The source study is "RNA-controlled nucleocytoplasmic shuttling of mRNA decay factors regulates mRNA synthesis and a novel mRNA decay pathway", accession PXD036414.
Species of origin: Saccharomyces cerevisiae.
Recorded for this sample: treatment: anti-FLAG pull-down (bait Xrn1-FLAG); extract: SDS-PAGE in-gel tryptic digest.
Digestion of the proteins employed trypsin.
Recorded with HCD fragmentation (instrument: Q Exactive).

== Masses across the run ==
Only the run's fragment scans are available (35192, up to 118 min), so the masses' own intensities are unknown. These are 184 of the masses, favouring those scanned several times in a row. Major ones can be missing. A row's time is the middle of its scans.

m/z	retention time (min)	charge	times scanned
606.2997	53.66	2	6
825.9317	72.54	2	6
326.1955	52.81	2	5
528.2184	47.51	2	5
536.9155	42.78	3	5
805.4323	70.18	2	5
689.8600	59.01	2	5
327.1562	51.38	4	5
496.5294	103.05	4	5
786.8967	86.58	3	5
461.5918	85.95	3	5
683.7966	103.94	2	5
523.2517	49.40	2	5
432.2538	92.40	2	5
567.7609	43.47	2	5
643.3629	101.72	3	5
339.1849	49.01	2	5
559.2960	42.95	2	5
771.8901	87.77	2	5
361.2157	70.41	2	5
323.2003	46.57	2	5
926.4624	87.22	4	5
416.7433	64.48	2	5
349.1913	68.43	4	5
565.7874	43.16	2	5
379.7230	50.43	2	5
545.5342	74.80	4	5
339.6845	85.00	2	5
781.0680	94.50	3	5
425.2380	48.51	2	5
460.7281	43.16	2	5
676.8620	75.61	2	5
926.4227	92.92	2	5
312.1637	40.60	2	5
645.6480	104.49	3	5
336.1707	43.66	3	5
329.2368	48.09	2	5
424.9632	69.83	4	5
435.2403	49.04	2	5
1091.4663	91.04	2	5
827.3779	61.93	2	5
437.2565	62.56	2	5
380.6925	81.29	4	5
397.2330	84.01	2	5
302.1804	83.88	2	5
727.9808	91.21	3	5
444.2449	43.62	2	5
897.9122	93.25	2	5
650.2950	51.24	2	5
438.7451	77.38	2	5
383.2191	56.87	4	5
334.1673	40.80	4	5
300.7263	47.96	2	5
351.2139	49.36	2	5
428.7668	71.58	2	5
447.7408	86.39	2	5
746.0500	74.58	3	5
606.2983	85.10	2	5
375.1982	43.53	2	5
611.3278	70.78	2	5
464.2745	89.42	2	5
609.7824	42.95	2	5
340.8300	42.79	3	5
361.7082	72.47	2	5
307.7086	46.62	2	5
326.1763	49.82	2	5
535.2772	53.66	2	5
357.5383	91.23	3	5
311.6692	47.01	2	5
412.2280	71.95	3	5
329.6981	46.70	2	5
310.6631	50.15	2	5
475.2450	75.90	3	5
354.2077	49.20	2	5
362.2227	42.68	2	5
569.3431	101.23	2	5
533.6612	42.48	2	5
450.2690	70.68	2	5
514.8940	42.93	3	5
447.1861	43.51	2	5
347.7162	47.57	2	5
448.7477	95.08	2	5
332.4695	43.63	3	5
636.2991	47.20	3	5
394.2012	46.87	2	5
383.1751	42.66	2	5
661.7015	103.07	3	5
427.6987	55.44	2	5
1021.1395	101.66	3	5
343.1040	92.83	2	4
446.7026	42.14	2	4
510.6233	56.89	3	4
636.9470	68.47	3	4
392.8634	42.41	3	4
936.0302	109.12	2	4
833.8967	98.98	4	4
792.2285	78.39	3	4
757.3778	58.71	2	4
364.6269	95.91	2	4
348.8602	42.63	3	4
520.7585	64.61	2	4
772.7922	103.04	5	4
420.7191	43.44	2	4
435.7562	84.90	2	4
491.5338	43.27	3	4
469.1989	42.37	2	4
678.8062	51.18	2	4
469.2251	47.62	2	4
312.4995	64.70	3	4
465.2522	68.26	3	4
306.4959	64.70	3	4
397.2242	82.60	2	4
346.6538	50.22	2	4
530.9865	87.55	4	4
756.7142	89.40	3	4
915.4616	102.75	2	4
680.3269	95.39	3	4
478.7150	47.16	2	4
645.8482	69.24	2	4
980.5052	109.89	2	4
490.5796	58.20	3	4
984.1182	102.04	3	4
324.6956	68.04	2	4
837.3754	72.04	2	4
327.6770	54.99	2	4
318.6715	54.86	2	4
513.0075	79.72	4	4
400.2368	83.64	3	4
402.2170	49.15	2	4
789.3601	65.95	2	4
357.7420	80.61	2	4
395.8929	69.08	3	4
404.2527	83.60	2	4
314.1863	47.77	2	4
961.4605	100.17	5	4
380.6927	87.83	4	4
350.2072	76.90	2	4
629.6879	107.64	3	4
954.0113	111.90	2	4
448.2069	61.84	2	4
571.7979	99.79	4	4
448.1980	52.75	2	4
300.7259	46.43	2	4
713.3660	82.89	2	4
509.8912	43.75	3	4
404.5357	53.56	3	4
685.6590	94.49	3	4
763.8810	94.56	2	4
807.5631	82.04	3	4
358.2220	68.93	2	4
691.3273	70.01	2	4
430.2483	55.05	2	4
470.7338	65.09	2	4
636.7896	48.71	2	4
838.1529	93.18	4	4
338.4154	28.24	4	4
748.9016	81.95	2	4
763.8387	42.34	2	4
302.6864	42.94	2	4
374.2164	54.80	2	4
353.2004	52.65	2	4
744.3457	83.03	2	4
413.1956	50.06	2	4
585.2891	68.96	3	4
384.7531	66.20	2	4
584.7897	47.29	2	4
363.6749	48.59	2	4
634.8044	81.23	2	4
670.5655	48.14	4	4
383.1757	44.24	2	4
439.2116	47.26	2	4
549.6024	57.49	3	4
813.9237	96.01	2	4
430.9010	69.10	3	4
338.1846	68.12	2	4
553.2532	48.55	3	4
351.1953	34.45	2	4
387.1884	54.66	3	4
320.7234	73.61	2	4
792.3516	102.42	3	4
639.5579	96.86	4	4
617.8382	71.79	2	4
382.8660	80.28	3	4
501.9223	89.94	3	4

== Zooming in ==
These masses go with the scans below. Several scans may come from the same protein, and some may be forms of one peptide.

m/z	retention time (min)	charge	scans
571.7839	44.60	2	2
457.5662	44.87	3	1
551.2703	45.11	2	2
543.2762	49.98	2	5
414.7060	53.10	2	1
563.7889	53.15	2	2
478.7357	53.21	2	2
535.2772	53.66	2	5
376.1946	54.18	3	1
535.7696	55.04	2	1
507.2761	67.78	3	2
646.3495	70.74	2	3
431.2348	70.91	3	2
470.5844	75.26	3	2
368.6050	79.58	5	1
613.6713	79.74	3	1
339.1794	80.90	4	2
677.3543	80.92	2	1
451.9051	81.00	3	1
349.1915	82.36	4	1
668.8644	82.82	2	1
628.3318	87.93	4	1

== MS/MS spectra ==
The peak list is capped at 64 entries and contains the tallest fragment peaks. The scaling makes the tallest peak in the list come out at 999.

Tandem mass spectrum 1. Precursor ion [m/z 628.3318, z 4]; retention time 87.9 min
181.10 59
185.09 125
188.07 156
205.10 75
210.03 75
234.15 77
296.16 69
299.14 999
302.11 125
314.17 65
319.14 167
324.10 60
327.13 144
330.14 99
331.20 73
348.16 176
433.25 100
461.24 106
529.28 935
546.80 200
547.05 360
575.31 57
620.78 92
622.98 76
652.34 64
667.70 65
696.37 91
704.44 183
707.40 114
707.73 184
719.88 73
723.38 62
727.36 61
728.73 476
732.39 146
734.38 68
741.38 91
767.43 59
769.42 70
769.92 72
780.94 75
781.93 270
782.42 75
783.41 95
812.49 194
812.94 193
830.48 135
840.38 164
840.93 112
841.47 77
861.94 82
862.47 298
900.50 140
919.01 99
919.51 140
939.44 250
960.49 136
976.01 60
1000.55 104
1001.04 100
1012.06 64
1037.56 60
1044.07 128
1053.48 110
Sequences that fit: {"YYPSYIVSKNM(ox)HLH(cam)PLFLSK": "outside chance", "YYPSYIVSKNM(ox)H(cam)LHPLFLSK": "outside chance", "YYPSYIVSK(cam)NM(ox)HLHPLFLSK": "outside chance"}
The fragments leave the site open.
Source protein: 5'-3' exoribonuclease 1 (XRN1, P22147), if the peptide is right
Annotation (best match): 234.15 -> y2, 704.44 -> y6, 769.42 -> y12++, 812.94 -> y13++, 862.47 -> y14++, 575.31 -> y14+++, 919.01 -> y15++, 1000.55 -> y16++, 1044.07 -> y17++, 696.37 -> y17+++, 728.73 -> y18+++, 546.80 -> y18++++, 327.13 -> b2, 780.94 -> y13-CH4SO++, 1012.06 -> y17-CH4SO++, 299.14 -> a2, 330.14 -> YPS-H2O internal, 348.16 -> YPS internal, 461.24 -> PSYI internal, 547.05 -> y18++++ M+1, 769.92 -> y12++ M+1, 919.51 -> y15++ M+1

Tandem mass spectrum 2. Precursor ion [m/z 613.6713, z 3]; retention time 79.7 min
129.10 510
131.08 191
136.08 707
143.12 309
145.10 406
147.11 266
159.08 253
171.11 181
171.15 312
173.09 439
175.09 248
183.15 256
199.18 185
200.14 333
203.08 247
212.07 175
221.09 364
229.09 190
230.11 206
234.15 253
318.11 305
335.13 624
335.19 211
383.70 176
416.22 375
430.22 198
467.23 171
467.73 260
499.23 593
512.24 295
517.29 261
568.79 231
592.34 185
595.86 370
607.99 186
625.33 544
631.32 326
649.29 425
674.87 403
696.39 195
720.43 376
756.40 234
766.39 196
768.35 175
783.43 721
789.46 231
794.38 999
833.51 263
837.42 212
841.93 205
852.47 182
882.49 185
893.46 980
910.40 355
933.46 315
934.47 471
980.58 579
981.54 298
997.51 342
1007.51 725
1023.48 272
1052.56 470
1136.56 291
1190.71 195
Sequences that fit: {"NM(ox)HLHPLFLSK(cam)ITSK": "favoured"}
Source protein: 5'-3' exoribonuclease 1 (XRN1, P22147), if the peptide is right
Annotation: 147.11 -> y1, 234.15 -> y2, 335.19 -> y3, 720.43 -> y6, 833.51 -> y7, 980.58 -> y8, 1190.71 -> y10, 595.86 -> y10++, 789.46 -> y13++, 649.29 -> b5, 430.22 -> b7++, 129.10 -> y1-H2O, 592.34 -> precursor-CH4SO+++, 607.99 -> precursor-NH3+++

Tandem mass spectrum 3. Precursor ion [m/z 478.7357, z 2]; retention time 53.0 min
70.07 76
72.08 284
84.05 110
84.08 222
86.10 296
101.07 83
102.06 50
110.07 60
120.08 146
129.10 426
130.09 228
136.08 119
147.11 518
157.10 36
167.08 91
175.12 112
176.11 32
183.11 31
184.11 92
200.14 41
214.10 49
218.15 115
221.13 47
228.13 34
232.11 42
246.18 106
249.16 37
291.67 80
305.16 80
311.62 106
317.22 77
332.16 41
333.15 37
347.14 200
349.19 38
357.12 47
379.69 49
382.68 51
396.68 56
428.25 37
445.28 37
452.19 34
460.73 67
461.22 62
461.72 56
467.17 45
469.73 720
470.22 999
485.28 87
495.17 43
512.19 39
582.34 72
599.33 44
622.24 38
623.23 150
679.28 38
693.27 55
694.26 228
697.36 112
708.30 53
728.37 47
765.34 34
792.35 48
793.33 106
Sequences that fit: {"QMDHQAVK": "secure"}
Source protein: 5'-3' exoribonuclease 1 (XRN1, P22147)
Annotation: 147.11 -> y1, 246.18 -> y2, 317.22 -> y3, 445.28 -> y4, 582.34 -> y5, 291.67 -> y5++, 697.36 -> y6, 349.19 -> y6++, 512.19 -> b4, 129.10 -> y1-H2O, 130.09 -> y1-NH3, 428.25 -> y4-NH3, 357.12 -> b3-H2O, 495.17 -> b4-NH3, 622.24 -> b5-H2O, 623.23 -> b5-NH3, 311.62 -> b5-H2O++, 693.27 -> b6-H2O, 694.26 -> b6-NH3, 792.35 -> b7-H2O, 793.33 -> b7-NH3, 396.68 -> b7-H2O++, 101.07 -> a1, 232.11 -> a2, 347.14 -> a3, 469.73 -> precursor-H2O++, 470.22 -> precursor-NH3++, 72.08 -> immonium V, 84.05 -> immonium Q-NH3, 84.08 -> immonium K-NH3, 110.07 -> immonium H

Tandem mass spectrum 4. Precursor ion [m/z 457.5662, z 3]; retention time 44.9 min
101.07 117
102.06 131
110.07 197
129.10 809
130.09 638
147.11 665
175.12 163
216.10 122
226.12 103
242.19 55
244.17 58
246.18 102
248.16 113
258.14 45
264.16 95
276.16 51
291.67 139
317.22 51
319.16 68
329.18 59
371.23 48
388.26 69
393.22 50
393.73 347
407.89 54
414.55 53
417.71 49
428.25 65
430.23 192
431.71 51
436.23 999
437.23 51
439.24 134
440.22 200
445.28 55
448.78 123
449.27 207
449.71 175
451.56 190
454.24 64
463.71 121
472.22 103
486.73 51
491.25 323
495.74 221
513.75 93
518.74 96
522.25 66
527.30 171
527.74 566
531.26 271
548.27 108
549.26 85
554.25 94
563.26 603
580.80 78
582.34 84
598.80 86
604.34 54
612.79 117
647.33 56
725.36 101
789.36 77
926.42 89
Relative to scan 3, this peptide measures about 414.22 Da heavier. Recurring here: scan 3's y1, y2, y3, y4, y5 and y5++. Moved by the same mass: that scan's b4 to 926.42 (b7 here).
Sequences that fit: {"ERLQM(ox)DHQAVK": "secure"}
Source protein: 5'-3' exoribonuclease 1 (XRN1, P22147)
Annotation: 147.11 -> y1, 246.18 -> y2, 317.22 -> y3, 445.28 -> y4, 582.34 -> y5, 291.67 -> y5++, 486.73 -> y8++, 414.55 -> y10+++, 789.36 -> b6, 926.42 -> b7, 463.71 -> b7++, 527.74 -> b8++, 563.26 -> b9++, 612.79 -> b10++, 129.10 -> y1-H2O, 130.09 -> y1-NH3, 428.25 -> y4-NH3, 725.36 -> b6-CH4SO, 518.74 -> b8-H2O++, 554.25 -> b9-H2O++, 102.06 -> a1, 436.23 -> precursor-CH4SO+++, 451.56 -> precursor-H2O+++, 101.07 -> immonium Q, 110.07 -> immonium H

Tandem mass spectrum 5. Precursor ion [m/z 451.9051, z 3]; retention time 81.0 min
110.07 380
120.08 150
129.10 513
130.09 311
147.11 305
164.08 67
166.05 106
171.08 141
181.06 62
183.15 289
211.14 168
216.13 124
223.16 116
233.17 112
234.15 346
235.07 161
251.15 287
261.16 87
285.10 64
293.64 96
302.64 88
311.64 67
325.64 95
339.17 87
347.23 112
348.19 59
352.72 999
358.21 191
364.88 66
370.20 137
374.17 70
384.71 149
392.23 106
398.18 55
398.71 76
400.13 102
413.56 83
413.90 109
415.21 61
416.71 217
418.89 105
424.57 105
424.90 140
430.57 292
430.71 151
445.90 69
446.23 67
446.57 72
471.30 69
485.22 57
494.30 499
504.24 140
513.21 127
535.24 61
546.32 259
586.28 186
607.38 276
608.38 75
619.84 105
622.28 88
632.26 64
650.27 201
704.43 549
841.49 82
Sequences that fit: {"N(deam)M(ox)HLHPLFLSK": "secure"}
Source protein: 5'-3' exoribonuclease 1 (XRN1, P22147)
Annotation: 147.11 -> y1, 234.15 -> y2, 347.23 -> y3, 494.30 -> y4, 607.38 -> y5, 704.43 -> y6, 352.72 -> y6++, 841.49 -> y7, 546.32 -> y9++, 619.84 -> y10++, 413.56 -> y10+++, 400.13 -> b3, 513.21 -> b4, 650.27 -> b5, 325.64 -> b5++, 374.17 -> b6++, 430.71 -> b7++, 504.24 -> b8++, 129.10 -> y1-H2O, 130.09 -> y1-NH3, 216.13 -> y2-H2O, 586.28 -> b5-CH4SO, 632.26 -> b5-H2O, 235.07 -> a2, 485.22 -> a4, 622.28 -> a5, 430.57 -> precursor-CH4SO+++, 445.90 -> precursor-H2O+++, 446.23 -> precursor-NH3+++, 183.15 -> PL-CO internal, 211.14 -> PL internal, 223.16 -> HL-CO internal, 233.17 -> LF-CO internal, 251.15 -> HL internal, 261.16 -> LF internal, 285.10 -> M(ox)H internal, 348.19 -> FLS internal, 358.21 -> PLF internal, 398.18 -> M(ox)HL internal, 471.30 -> PLFL internal, 535.24 -> M(ox)HLH internal, 110.07 -> immonium H, 120.08 -> immonium F, 413.90 -> y10+++ M+1, 446.57 -> precursor-NH3+++ M+1

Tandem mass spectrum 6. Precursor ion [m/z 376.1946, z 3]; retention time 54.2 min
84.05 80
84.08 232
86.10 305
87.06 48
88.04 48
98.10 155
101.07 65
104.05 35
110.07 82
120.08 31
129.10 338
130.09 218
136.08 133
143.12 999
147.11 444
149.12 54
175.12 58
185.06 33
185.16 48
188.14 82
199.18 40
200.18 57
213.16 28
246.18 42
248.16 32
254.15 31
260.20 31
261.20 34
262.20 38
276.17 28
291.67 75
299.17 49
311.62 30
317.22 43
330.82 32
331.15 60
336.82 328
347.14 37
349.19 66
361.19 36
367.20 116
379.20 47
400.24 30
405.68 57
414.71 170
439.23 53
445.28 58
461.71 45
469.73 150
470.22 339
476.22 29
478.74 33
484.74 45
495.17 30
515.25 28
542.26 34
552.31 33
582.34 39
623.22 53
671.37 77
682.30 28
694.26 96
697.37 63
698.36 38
Compared with scan 3, this peptide measures about 170.11 Da heavier. The peaks in common include scan 3's y1, y2, y3, y4, y5, y5++, y6 and y6++. Shifted by that mass: scan 3's b4 to 682.30 (b5 here).
Sequences that fit: {"(cam)-LQMDHQAVK": "probable"}
Source protein: 5'-3' exoribonuclease 1 (XRN1, P22147)
Annotation: 147.11 -> y1, 246.18 -> y2, 317.22 -> y3, 445.28 -> y4, 582.34 -> y5, 291.67 -> y5++, 697.37 -> y6, 349.19 -> y6++, 414.71 -> y7++, 478.74 -> y8++, 299.17 -> b2, 682.30 -> b5, 405.68 -> b6++, 129.10 -> y1-H2O, 130.09 -> y1-NH3, 469.73 -> y8-H2O++, 470.22 -> y8-NH3++, 143.12 -> a1, 84.05 -> immonium Q-NH3, 84.08 -> immonium K-NH3, 86.10 -> immonium L/I, 88.04 -> immonium D, 101.07 -> immonium Q, 104.05 -> immonium M, 110.07 -> immonium H

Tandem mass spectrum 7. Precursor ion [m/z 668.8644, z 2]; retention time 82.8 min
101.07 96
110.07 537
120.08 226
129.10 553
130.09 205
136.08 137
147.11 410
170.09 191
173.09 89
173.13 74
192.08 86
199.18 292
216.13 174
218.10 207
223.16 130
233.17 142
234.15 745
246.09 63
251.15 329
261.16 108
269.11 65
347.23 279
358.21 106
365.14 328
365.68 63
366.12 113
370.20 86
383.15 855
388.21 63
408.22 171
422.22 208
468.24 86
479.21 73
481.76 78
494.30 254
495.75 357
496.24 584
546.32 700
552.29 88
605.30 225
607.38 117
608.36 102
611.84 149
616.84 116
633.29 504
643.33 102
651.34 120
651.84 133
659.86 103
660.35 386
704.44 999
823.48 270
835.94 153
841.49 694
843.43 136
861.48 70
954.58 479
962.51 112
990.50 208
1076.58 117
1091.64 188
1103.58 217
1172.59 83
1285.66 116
Compared with scan 5, this peptide measures about 16.98 Da lighter. Recurring here: that scan's y1, y2, y3, y4, y5, y6, y7 and y9++. Shifted by that mass, divided by the ion's charge: scan 5's b3 to 383.15, b4 to 496.24, b5 to 633.29, b6++ to 365.68, b7++ to 422.22.
Sequences that fit: {"NMHLHPLFLSK": "secure"}
Source protein: 5'-3' exoribonuclease 1 (XRN1, P22147)
Annotation: 147.11 -> y1, 234.15 -> y2, 347.23 -> y3, 494.30 -> y4, 607.38 -> y5, 704.44 -> y6, 841.49 -> y7, 954.58 -> y8, 1091.64 -> y9, 546.32 -> y9++, 611.84 -> y10++, 246.09 -> b2, 383.15 -> b3, 496.24 -> b4, 633.29 -> b5, 365.68 -> b6++, 843.43 -> b7, 422.22 -> b7++, 990.50 -> b8, 495.75 -> b8++, 1103.58 -> b9, 552.29 -> b9++, 129.10 -> y1-H2O, 130.09 -> y1-NH3, 216.13 -> y2-H2O, 823.48 -> y7-H2O, 365.14 -> b3-H2O, 366.12 -> b3-NH3, 479.21 -> b4-NH3, 1172.59 -> b10-H2O, 218.10 -> a2, 468.24 -> a4, 605.30 -> a5, 962.51 -> a8, 659.86 -> precursor-H2O++, 660.35 -> precursor-NH3++, 223.16 -> HL-CO internal, 233.17 -> LF-CO internal, 251.15 -> HL internal, 261.16 -> LF internal, 269.11 -> MH internal, 358.21 -> PLF internal, 388.21 -> HLH internal, 110.07 -> immonium H, 120.08 -> immonium F

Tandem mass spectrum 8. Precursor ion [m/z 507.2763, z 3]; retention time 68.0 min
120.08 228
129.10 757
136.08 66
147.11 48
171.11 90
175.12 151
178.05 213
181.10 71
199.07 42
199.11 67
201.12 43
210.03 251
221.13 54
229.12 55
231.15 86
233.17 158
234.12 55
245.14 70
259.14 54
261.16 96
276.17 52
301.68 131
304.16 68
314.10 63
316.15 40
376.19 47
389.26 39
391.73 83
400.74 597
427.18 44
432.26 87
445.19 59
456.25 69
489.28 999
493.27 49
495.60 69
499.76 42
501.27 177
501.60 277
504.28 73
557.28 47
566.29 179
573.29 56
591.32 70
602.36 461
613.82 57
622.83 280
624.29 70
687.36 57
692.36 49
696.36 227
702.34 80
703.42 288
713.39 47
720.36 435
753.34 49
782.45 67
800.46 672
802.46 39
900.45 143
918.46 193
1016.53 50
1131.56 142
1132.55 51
Sequences that fit: {"KFLDSEPTIGKER": "secure"}
Source protein: 5'-3' exoribonuclease 1 (XRN1, P22147)
Annotation: 175.12 -> y1, 304.16 -> y2, 432.26 -> y3, 489.28 -> y4, 245.14 -> y4++, 602.36 -> y5, 301.68 -> y5++, 703.42 -> y6, 800.46 -> y7, 400.74 -> y7++, 1016.53 -> y9, 1131.56 -> y10, 566.29 -> y10++, 622.83 -> y11++, 696.36 -> y12++, 276.17 -> b2, 389.26 -> b3, 504.28 -> b4, 591.32 -> b5, 720.36 -> b6, 918.46 -> b8, 782.45 -> y7-H2O, 391.73 -> y7-H2O++, 456.25 -> y8-H2O++, 499.76 -> y9-H2O++, 557.28 -> y10-H2O++, 613.82 -> y11-H2O++, 687.36 -> y12-H2O++, 259.14 -> b2-NH3, 702.34 -> b6-H2O, 900.45 -> b8-H2O, 692.36 -> a6, 501.27 -> precursor-H2O+++, 501.60 -> precursor-NH3+++, 171.11 -> IG internal, 181.10 -> PT-H2O internal, 199.11 -> PT internal, 201.12 -> LD-CO internal, 229.12 -> LD internal, 233.17 -> FL-CO internal, 261.16 -> FL internal, 316.15 -> LDS internal, 376.19 -> FLD internal, 445.19 -> LDSE internal, 120.08 -> immonium F

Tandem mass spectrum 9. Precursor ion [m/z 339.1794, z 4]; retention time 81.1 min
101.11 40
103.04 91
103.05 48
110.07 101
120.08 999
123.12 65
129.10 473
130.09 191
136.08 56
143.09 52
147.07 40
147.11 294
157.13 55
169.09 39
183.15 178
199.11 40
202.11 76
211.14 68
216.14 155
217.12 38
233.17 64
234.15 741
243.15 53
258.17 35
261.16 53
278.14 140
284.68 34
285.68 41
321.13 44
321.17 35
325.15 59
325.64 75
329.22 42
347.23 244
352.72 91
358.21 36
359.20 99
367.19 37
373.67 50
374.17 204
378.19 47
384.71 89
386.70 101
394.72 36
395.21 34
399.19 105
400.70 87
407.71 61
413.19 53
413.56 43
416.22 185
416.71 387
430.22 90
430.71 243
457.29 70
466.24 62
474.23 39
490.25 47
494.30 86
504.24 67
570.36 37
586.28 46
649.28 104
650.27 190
The same neutral mass as scan 5, at another charge and at about the same time. Shared peaks include scan 5's b7++, b8++, y1, y2, y3, y4, y6++ and y10+++.
Sequences that fit: {"N(deam)M(ox)HLHPLFLSK": "probable"}
Source protein: 5'-3' exoribonuclease 1 (XRN1, P22147)
Annotation: 147.11 -> y1, 234.15 -> y2, 347.23 -> y3, 494.30 -> y4, 352.72 -> y6++, 413.56 -> y10+++, 650.27 -> b5, 325.64 -> b5++, 374.17 -> b6++, 430.71 -> b7++, 504.24 -> b8++, 129.10 -> y1-H2O, 130.09 -> y1-NH3, 216.14 -> y2-H2O, 217.12 -> y2-NH3, 329.22 -> y3-H2O, 586.28 -> b5-CH4SO, 183.15 -> PL-CO internal, 211.14 -> PL internal, 233.17 -> LF-CO internal, 261.16 -> LF internal, 358.21 -> PLF internal, 101.11 -> immonium K, 110.07 -> immonium H, 120.08 -> immonium F

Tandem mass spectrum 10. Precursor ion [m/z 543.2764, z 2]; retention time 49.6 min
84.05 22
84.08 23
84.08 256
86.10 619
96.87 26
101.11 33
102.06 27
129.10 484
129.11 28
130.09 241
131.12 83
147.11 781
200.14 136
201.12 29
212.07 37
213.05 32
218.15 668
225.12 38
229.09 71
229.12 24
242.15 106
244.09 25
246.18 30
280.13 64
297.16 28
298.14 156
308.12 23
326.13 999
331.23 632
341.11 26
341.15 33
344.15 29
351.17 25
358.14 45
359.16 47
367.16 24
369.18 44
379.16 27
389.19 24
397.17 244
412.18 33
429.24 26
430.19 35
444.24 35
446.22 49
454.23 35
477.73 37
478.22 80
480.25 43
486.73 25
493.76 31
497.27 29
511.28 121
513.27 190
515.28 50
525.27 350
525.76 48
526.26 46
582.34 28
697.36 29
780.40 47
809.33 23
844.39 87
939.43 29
Against scan 6, this peptide measures about 41.02 Da lighter. Shared peaks include that scan's y1, y2, y5 and y6.
Sequences that fit: {"LQM(ox)DHQAVK": "secure"}
Source protein: 5'-3' exoribonuclease 1 (XRN1, P22147)
Annotation: 147.11 -> y1, 246.18 -> y2, 582.34 -> y5, 697.36 -> y6, 844.39 -> y7, 486.73 -> y8++, 242.15 -> b2, 389.19 -> b3, 939.43 -> b8, 129.10 -> y1-H2O, 130.09 -> y1-NH3, 780.40 -> y7-CH4SO, 477.73 -> y8-H2O++, 478.22 -> y8-NH3++, 225.12 -> b2-NH3, 511.28 -> precursor-CH4SO++, 84.05 -> immonium Q-NH3, 84.08 -> immonium K-NH3, 86.10 -> immonium L/I, 101.11 -> immonium K

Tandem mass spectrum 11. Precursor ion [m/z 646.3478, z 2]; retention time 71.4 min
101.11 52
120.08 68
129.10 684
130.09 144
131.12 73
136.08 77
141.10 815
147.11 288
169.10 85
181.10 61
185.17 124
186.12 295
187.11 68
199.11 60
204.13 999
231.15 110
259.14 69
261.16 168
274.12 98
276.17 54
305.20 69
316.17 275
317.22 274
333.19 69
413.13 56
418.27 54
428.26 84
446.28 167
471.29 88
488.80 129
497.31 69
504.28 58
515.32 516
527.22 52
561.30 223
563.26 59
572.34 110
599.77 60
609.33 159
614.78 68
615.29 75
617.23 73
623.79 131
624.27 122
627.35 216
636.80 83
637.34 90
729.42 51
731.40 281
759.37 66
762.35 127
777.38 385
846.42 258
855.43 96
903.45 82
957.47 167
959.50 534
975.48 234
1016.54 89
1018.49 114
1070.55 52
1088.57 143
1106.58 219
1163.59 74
Sequences that fit: {"K(cam)FLDSEPTIGK": "uncertain", "(cam)-KFLDSEPTIGK": "outside chance"}
The fragments leave the site open.
Source protein: 5'-3' exoribonuclease 1 (XRN1, P22147)
Annotation (best match): 147.11 -> y1, 204.13 -> y2, 317.22 -> y3, 418.27 -> y4, 515.32 -> y5, 731.40 -> y7, 846.42 -> y8, 959.50 -> y9, 1106.58 -> y10, 333.19 -> b2, 446.28 -> b3, 561.30 -> b4, 777.38 -> b6, 975.48 -> b8, 1088.57 -> b9, 129.10 -> y1-H2O, 130.09 -> y1-NH3, 186.12 -> y2-H2O, 187.11 -> y2-NH3, 497.31 -> y5-H2O, 316.17 -> b2-NH3, 428.26 -> b3-H2O, 759.37 -> b6-H2O, 957.47 -> b8-H2O, 1070.55 -> b9-H2O, 305.20 -> a2, 637.34 -> precursor-H2O++, 181.10 -> PT-H2O internal, 199.11 -> PT internal, 101.11 -> immonium K, 120.08 -> immonium F

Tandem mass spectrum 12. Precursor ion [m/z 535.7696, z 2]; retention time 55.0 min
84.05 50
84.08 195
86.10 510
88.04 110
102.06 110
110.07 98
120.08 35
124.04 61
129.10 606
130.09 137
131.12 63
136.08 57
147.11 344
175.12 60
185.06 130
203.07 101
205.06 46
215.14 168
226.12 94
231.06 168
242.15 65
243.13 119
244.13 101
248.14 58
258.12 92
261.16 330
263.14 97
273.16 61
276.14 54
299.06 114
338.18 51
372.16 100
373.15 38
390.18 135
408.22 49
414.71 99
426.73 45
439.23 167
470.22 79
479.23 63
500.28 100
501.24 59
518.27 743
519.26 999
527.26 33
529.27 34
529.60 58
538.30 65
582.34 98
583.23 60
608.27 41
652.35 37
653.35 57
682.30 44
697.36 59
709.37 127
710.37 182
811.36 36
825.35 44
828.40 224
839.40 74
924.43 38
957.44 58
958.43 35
Against scan 6, this peptide measures about 56.04 Da lighter. Recurring here: that scan's y1, y5, y6 and y7++. Moved by the same mass: that scan's b2 to 243.13.
Sequences that fit: {"LQ(deam)MDHQAVK": "secure"}
Source protein: 5'-3' exoribonuclease 1 (XRN1, P22147)
Annotation: 147.11 -> y1, 582.34 -> y5, 697.36 -> y6, 828.40 -> y7, 414.71 -> y7++, 957.44 -> y8, 479.23 -> y8++, 243.13 -> b2, 825.35 -> b7, 924.43 -> b8, 129.10 -> y1-H2O, 130.09 -> y1-NH3, 470.22 -> y8-H2O++, 215.14 -> a2, 84.05 -> immonium Q-NH3, 84.08 -> immonium K-NH3, 86.10 -> immonium L/I, 88.04 -> immonium D, 110.07 -> immonium H

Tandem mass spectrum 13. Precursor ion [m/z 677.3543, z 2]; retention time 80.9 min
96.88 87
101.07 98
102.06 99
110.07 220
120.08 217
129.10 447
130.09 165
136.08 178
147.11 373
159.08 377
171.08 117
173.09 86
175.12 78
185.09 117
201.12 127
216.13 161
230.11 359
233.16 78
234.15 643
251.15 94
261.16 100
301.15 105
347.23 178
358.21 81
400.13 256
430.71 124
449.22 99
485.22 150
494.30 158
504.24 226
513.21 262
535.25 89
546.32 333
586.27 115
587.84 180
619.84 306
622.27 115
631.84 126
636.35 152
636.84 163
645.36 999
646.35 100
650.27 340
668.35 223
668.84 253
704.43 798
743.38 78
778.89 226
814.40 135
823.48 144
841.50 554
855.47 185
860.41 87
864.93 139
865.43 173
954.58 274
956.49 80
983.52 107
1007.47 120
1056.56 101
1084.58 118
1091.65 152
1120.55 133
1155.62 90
Same neutral mass as scan 5, at another charge and at about the same time. The peaks in common include scan 5's y1, y2, y3, y4, y6, y7, y9++ and y10++.
Sequences that fit: {"N(deam)M(ox)HLHPLFLSK": "secure"}
Source protein: 5'-3' exoribonuclease 1 (XRN1, P22147)
Annotation: 147.11 -> y1, 234.15 -> y2, 347.23 -> y3, 494.30 -> y4, 704.43 -> y6, 841.50 -> y7, 954.58 -> y8, 1091.65 -> y9, 546.32 -> y9++, 619.84 -> y10++, 400.13 -> b3, 513.21 -> b4, 650.27 -> b5, 860.41 -> b7, 430.71 -> b7++, 1007.47 -> b8, 504.24 -> b8++, 129.10 -> y1-H2O, 130.09 -> y1-NH3, 216.13 -> y2-H2O, 823.48 -> y7-H2O, 587.84 -> y10-CH4SO++, 449.22 -> b4-CH4SO, 586.27 -> b5-CH4SO, 1056.56 -> b9-CH4SO, 485.22 -> a4, 622.27 -> a5, 645.36 -> precursor-CH4SO++, 668.35 -> precursor-H2O++, 668.84 -> precursor-NH3++, 201.12 -> LS internal, 233.16 -> LF-CO internal, 251.15 -> HL internal, 261.16 -> LF internal, 358.21 -> PLF internal, 110.07 -> immonium H, 120.08 -> immonium F

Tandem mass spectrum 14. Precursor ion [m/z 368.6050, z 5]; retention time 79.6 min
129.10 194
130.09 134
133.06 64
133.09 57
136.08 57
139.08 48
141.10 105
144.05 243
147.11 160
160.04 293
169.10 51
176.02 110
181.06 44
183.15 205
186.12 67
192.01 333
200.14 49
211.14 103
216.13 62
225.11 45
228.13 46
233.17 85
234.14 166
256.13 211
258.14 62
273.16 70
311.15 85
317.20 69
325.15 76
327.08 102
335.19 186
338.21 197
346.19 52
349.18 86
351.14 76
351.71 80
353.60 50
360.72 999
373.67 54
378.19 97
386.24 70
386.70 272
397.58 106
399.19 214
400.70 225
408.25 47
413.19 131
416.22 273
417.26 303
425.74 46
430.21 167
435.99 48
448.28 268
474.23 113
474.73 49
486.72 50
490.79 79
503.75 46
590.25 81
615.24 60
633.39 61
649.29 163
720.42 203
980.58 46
Sequences that fit: {"NM(ox)HLHPLFLSK(cam)ITSK": "probable"}
Source protein: 5'-3' exoribonuclease 1 (XRN1, P22147)
Annotation: 147.11 -> y1, 234.14 -> y2, 335.19 -> y3, 448.28 -> y4, 633.39 -> y5, 317.20 -> y5++, 720.42 -> y6, 360.72 -> y6++, 417.26 -> y7++, 980.58 -> y8, 490.79 -> y8++, 397.58 -> y10+++, 649.29 -> b5, 325.15 -> b5++, 373.67 -> b6++, 430.21 -> b7++, 503.75 -> b8++, 129.10 -> y1-H2O, 130.09 -> y1-NH3, 216.13 -> y2-H2O, 351.71 -> y6-H2O++, 408.25 -> y7-H2O++, 183.15 -> PL-CO internal, 211.14 -> PL internal, 273.16 -> SK(cam) internal, 386.24 -> LSK(cam) internal

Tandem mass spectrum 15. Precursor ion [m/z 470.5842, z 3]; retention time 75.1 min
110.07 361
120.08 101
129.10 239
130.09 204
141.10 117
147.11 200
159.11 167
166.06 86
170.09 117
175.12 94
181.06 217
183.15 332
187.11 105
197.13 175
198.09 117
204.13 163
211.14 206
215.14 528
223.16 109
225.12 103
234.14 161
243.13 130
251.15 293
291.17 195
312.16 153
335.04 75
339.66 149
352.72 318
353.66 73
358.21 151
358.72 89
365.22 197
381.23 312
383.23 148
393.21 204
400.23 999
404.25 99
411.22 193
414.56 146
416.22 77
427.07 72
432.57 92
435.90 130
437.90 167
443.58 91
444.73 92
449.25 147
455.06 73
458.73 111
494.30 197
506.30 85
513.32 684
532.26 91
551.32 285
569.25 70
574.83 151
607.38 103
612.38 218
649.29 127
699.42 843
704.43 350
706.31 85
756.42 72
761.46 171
Sequences that fit: {"NM(ox)H(cam)LHPLFLSK": "uncertain", "NM(ox)HLH(cam)PLFLSK": "outside chance"}
The fragments leave the site open.
Source protein: 5'-3' exoribonuclease 1 (XRN1, P22147), if the peptide is right
Annotation (best match): 147.11 -> y1, 234.14 -> y2, 494.30 -> y4, 607.38 -> y5, 704.43 -> y6, 352.72 -> y6++, 574.83 -> y9++, 432.57 -> y10+++, 569.25 -> b4, 706.31 -> b5, 353.66 -> b5++, 458.73 -> b7++, 532.26 -> b8++, 129.10 -> y1-H2O, 130.09 -> y1-NH3, 198.09 -> b2-CH4SO, 449.25 -> precursor-CH4SO+++, 358.21 -> PLF internal, 110.07 -> immonium H, 120.08 -> immonium F

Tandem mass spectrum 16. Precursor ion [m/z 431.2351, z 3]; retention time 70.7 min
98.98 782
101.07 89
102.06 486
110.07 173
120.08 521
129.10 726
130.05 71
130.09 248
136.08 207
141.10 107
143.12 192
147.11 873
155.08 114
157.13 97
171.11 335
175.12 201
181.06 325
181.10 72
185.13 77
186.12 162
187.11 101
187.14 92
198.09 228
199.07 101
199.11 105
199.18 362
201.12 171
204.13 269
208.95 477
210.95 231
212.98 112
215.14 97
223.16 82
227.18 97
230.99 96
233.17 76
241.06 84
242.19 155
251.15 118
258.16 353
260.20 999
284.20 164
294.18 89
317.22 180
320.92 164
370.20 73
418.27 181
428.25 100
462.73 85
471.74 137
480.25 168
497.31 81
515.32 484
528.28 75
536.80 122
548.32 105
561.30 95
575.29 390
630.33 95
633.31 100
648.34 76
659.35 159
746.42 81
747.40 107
Sequences that fit: {"K(cam)FLDSEPTIGK": "uncertain", "(cam)-KFLDSEPTIGK": "outside chance", "KFLD(cam)SEPTIGK": "outside chance"}
The fragments leave the site open.
Source protein: 5'-3' exoribonuclease 1 (XRN1, P22147)
Annotation (best match): 147.11 -> y1, 204.13 -> y2, 317.22 -> y3, 418.27 -> y4, 515.32 -> y5, 258.16 -> y5++, 480.25 -> y9++, 561.30 -> b4, 648.34 -> b5, 129.10 -> y1-H2O, 130.09 -> y1-NH3, 186.12 -> y2-H2O, 187.11 -> y2-NH3, 201.12 -> y4-NH3++, 497.31 -> y5-H2O, 471.74 -> y9-NH3++, 630.33 -> b5-H2O, 102.06 -> immonium E, 120.08 -> immonium F

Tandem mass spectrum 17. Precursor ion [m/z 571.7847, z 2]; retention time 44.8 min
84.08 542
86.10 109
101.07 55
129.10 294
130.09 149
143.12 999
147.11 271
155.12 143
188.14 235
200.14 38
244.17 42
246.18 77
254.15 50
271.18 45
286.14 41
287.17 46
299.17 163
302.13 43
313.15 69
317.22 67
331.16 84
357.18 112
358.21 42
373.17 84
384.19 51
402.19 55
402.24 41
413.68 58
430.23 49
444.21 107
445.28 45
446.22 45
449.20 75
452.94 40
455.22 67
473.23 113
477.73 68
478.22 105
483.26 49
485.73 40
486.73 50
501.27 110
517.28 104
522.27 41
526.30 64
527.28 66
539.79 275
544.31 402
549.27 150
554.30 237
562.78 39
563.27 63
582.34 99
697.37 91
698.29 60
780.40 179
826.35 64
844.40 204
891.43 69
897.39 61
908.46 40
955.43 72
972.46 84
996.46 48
Against scan 10, this peptide measures about 57.02 Da heavier. The peaks in common include scan 10's y1, y2, y5, y6, y7 and y8++. Shifted by that mass: that scan's b2 to 299.17, b8 to 996.46.
Sequences that fit: {"(cam)-LQM(ox)DHQAVK": "probable"}
Source protein: 5'-3' exoribonuclease 1 (XRN1, P22147)
Annotation: 147.11 -> y1, 246.18 -> y2, 317.22 -> y3, 445.28 -> y4, 582.34 -> y5, 697.37 -> y6, 844.40 -> y7, 972.46 -> y8, 486.73 -> y8++, 299.17 -> b2, 698.29 -> b5, 826.35 -> b6, 413.68 -> b6++, 897.39 -> b7, 449.20 -> b7++, 996.46 -> b8, 129.10 -> y1-H2O, 130.09 -> y1-NH3, 780.40 -> y7-CH4SO, 908.46 -> y8-CH4SO, 955.43 -> y8-NH3, 477.73 -> y8-H2O++, 478.22 -> y8-NH3++, 143.12 -> a1, 271.18 -> a2, 539.79 -> precursor-CH4SO++, 562.78 -> precursor-H2O++, 563.27 -> precursor-NH3++, 84.08 -> immonium K-NH3, 86.10 -> immonium L/I, 101.07 -> immonium Q

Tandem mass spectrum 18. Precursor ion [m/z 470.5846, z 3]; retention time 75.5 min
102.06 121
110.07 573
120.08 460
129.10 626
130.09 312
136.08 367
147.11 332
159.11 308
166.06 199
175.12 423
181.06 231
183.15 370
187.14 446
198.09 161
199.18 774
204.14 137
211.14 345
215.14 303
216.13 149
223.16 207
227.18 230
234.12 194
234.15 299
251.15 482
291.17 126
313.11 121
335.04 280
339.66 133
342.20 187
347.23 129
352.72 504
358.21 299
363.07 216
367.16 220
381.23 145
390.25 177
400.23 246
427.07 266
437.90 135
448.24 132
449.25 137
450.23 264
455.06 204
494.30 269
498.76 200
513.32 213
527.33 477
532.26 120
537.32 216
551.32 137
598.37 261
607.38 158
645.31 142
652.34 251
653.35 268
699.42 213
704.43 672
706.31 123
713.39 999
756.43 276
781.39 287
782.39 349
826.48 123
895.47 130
Sequences that fit: {"NM(ox)H(cam)LHPLFLSK": "outside chance", "NM(ox)HLH(cam)PLFLSK": "outside chance", "(cam)-NM(ox)HLHPLFLSK": "outside chance"}
The fragments leave the site open.
Source protein: 5'-3' exoribonuclease 1 (XRN1, P22147), if the peptide is right
Annotation (best match): 147.11 -> y1, 234.15 -> y2, 347.23 -> y3, 494.30 -> y4, 607.38 -> y5, 704.43 -> y6, 352.72 -> y6++, 706.31 -> b5, 532.26 -> b8++, 129.10 -> y1-H2O, 130.09 -> y1-NH3, 216.13 -> y2-H2O, 198.09 -> b2-CH4SO, 358.21 -> PLF internal, 110.07 -> immonium H, 120.08 -> immonium F

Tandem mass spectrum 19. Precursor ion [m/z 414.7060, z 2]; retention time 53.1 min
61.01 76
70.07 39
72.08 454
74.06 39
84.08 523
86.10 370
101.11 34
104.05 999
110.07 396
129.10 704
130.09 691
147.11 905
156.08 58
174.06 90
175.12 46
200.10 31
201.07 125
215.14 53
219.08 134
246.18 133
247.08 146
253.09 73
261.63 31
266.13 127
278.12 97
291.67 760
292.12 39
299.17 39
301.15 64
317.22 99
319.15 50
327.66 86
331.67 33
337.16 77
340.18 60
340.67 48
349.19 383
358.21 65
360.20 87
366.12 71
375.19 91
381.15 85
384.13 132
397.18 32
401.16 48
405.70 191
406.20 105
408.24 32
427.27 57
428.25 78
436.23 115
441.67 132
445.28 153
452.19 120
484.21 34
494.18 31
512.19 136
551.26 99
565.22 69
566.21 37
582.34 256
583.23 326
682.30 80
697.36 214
Against scan 3, the neutral mass is about 128.06 Da lighter. Recurring here: that scan's y1, y2, y3, y4, y5, y5++, y6 and y6++. Shifted by that mass: scan 3's b4 to 384.13 (b3 here).
Sequences that fit: {"MDHQAVK": "secure"}
Source protein: 5'-3' exoribonuclease 1 (XRN1, P22147)
Annotation: 147.11 -> y1, 246.18 -> y2, 317.22 -> y3, 445.28 -> y4, 582.34 -> y5, 291.67 -> y5++, 697.36 -> y6, 349.19 -> y6++, 247.08 -> b2, 384.13 -> b3, 512.19 -> b4, 583.23 -> b5, 292.12 -> b5++, 682.30 -> b6, 129.10 -> y1-H2O, 130.09 -> y1-NH3, 427.27 -> y4-H2O, 428.25 -> y4-NH3, 340.18 -> y6-H2O++, 340.67 -> y6-NH3++, 366.12 -> b3-H2O, 494.18 -> b4-H2O, 565.22 -> b5-H2O, 566.21 -> b5-NH3, 219.08 -> a2, 405.70 -> precursor-H2O++, 406.20 -> precursor-NH3++, 200.10 -> QA internal, 253.09 -> DH internal, 266.13 -> HQ internal, 299.17 -> QAV internal, 337.16 -> HQA internal, 381.15 -> DHQ internal, 436.23 -> HQAV internal, 452.19 -> DHQA internal, 72.08 -> immonium V, 84.08 -> immonium K-NH3, 101.11 -> immonium K, 104.05 -> immonium M, 110.07 -> immonium H

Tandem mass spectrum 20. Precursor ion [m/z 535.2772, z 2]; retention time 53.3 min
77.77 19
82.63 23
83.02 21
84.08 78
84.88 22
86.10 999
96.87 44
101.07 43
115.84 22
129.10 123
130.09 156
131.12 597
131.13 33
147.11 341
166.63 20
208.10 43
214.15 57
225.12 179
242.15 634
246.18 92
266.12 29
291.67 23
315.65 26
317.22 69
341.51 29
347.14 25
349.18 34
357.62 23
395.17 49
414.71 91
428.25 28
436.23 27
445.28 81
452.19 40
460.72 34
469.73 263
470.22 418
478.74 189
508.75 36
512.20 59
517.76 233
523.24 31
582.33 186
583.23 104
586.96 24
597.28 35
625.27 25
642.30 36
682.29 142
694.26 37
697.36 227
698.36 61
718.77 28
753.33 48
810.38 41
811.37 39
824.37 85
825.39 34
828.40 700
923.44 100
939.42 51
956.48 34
Compared with scan 6, this peptide measures about 57.02 Da lighter. Recurring here: that scan's y3, y4, y5, y5++, y6, y6++, y7++ and y8++. Shifted by that mass: scan 6's b2 to 242.15, b5 to 625.27.
Sequences that fit: {"LQMDHQAVK": "secure"}
Source protein: 5'-3' exoribonuclease 1 (XRN1, P22147)
Annotation: 147.11 -> y1, 246.18 -> y2, 317.22 -> y3, 445.28 -> y4, 582.33 -> y5, 291.67 -> y5++, 697.36 -> y6, 349.18 -> y6++, 828.40 -> y7, 414.71 -> y7++, 478.74 -> y8++, 242.15 -> b2, 625.27 -> b5, 753.33 -> b6, 824.37 -> b7, 923.44 -> b8, 129.10 -> y1-H2O, 130.09 -> y1-NH3, 428.25 -> y4-NH3, 810.38 -> y7-H2O, 811.37 -> y7-NH3, 939.42 -> y8-NH3, 469.73 -> y8-H2O++, 470.22 -> y8-NH3++, 225.12 -> b2-NH3, 214.15 -> a2, 597.28 -> a5, 266.12 -> HQ internal, 436.23 -> HQAV internal, 452.19 -> DHQA internal, 512.20 -> QMDH internal, 84.08 -> immonium K-NH3, 86.10 -> immonium L/I, 101.07 -> immonium Q

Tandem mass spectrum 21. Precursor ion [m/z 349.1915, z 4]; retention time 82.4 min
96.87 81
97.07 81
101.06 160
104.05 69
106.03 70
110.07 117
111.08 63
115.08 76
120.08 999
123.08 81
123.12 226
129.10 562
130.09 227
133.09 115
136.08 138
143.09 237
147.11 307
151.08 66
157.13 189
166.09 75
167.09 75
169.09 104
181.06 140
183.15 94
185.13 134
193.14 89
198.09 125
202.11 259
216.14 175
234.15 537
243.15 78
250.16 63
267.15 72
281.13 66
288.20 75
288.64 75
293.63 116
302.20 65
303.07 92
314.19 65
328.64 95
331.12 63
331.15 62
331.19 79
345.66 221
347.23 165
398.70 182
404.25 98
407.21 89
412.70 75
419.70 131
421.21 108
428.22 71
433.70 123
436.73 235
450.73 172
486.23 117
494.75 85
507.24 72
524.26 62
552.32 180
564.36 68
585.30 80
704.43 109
Sequences that fit: {"(cam)-NMHLHPLFLSK": "outside chance", "NMHLH(cam)PLFLSK": "outside chance", "NMH(cam)LHPLFLSK": "outside chance"}
The fragments leave the site open.
Source protein: 5'-3' exoribonuclease 1 (XRN1, P22147), if the peptide is right
Annotation (best match): 147.11 -> y1, 234.15 -> y2, 347.23 -> y3, 704.43 -> y6, 345.66 -> b5++, 450.73 -> b7++, 524.26 -> b8++, 129.10 -> y1-H2O, 130.09 -> y1-NH3, 216.14 -> y2-H2O, 104.05 -> immonium M, 110.07 -> immonium H, 120.08 -> immonium F

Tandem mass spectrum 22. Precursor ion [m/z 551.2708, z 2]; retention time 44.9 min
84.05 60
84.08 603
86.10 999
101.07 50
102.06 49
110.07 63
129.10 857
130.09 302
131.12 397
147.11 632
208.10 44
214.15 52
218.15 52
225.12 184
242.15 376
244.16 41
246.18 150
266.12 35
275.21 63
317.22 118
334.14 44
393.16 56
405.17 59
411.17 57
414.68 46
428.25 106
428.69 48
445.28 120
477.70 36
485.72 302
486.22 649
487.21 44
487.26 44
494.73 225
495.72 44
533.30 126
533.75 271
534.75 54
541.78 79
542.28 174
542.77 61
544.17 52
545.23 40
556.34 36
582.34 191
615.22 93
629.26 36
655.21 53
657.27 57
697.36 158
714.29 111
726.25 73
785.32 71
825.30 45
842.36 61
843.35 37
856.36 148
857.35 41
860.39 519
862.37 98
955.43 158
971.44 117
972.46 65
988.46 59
Relative to scan 6, this peptide measures about 25.03 Da lighter. The peaks in common include that scan's y1, y2, y3, y4, y5 and y6. Moved by the same mass, divided by the ion's charge: that scan's b5 to 657.27, b6++ to 393.16.
Sequences that fit: {"LQM(diox)DHQAVK": "probable"}
Source protein: 5'-3' exoribonuclease 1 (XRN1, P22147)
Annotation: 147.11 -> y1, 246.18 -> y2, 317.22 -> y3, 445.28 -> y4, 582.34 -> y5, 697.36 -> y6, 860.39 -> y7, 988.46 -> y8, 494.73 -> y8++, 242.15 -> b2, 657.27 -> b5, 785.32 -> b6, 393.16 -> b6++, 856.36 -> b7, 428.69 -> b7++, 955.43 -> b8, 129.10 -> y1-H2O, 130.09 -> y1-NH3, 428.25 -> y4-NH3, 485.72 -> y8-H2O++, 486.22 -> y8-NH3++, 225.12 -> b2-NH3, 214.15 -> a2, 266.12 -> HQ internal, 84.05 -> immonium Q-NH3, 84.08 -> immonium K-NH3, 86.10 -> immonium L/I, 101.07 -> immonium Q, 110.07 -> immonium H

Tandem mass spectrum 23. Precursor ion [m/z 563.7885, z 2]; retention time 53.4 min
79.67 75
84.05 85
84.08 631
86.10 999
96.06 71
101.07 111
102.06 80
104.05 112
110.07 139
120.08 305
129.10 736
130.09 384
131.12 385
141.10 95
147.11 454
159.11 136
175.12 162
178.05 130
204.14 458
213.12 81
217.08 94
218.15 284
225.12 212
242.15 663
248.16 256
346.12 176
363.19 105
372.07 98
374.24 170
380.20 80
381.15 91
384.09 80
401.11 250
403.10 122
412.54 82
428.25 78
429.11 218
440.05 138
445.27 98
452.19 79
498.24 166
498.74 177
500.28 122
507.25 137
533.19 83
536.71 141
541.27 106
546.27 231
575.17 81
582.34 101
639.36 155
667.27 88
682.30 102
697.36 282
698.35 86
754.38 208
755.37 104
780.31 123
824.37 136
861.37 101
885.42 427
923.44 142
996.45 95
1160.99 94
Sequences that fit: {"LQMDH(cam)QAVK": "uncertain", "LQMD(cam)HQAVK": "outside chance", "LQM(cam)DHQAVK": "outside chance"}
The fragments leave the site open.
Source protein: 5'-3' exoribonuclease 1 (XRN1, P22147), if the peptide is right
Annotation (best match): 147.11 -> y1, 445.27 -> y4, 639.36 -> y5, 754.38 -> y6, 885.42 -> y7, 507.25 -> y8++, 242.15 -> b2, 682.30 -> b5, 129.10 -> y1-H2O, 130.09 -> y1-NH3, 428.25 -> y4-NH3, 996.45 -> y8-NH3, 498.24 -> y8-H2O++, 498.74 -> y8-NH3++, 225.12 -> b2-NH3, 84.05 -> immonium Q-NH3, 84.08 -> immonium K-NH3, 86.10 -> immonium L/I, 101.07 -> immonium Q, 104.05 -> immonium M, 110.07 -> immonium H

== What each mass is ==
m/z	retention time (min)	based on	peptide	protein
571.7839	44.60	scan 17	(cam)-LQM(ox)DHQAVK	XRN1
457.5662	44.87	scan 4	ERLQM(ox)DHQAVK	XRN1
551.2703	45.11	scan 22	LQM(diox)DHQAVK	XRN1
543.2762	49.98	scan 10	LQM(ox)DHQAVK	XRN1
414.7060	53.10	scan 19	MDHQAVK	XRN1
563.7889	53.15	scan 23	LQMDH(cam)QAVK (only a guess)	XRN1, if the peptide is right
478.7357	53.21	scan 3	QMDHQAVK	XRN1
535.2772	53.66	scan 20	LQMDHQAVK	XRN1
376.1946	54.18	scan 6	(cam)-LQMDHQAVK	XRN1
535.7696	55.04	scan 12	LQ(deam)MDHQAVK	XRN1
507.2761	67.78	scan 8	KFLDSEPTIGKER	XRN1
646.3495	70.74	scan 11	K(cam)FLDSEPTIGK (site uncertain)	XRN1
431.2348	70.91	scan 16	K(cam)FLDSEPTIGK (site uncertain)	XRN1
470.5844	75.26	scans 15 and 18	NM(ox)H(cam)LHPLFLSK (only a guess)	XRN1, if the peptide is right
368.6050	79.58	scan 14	NM(ox)HLHPLFLSK(cam)ITSK	XRN1
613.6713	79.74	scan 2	NM(ox)HLHPLFLSK(cam)ITSK (uncertain)	XRN1, if the peptide is right
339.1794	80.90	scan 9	N(deam)M(ox)HLHPLFLSK	XRN1
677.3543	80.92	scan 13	N(deam)M(ox)HLHPLFLSK	XRN1
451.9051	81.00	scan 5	N(deam)M(ox)HLHPLFLSK	XRN1
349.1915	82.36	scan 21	(cam)-NMHLHPLFLSK (only a guess)	XRN1, if the peptide is right
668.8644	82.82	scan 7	NMHLHPLFLSK	XRN1
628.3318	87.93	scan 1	YYPSYIVSKNM(ox)HLH(cam)PLFLSK (only a guess)	XRN1, if the peptide is right

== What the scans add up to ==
- Scans 3, 4, 5, 6, 7, 8, 9, 10, 11, 12, 13, 14, 16, 17, 19, 20 and 22: 8 peptides of 5'-3' exoribonuclease 1 (XRN1, P22147). These scans cover residues 959-980 and 990-1004 of its 1528 residues. Scans 1, 2, 15, 18, 21 and 23 may belong here too.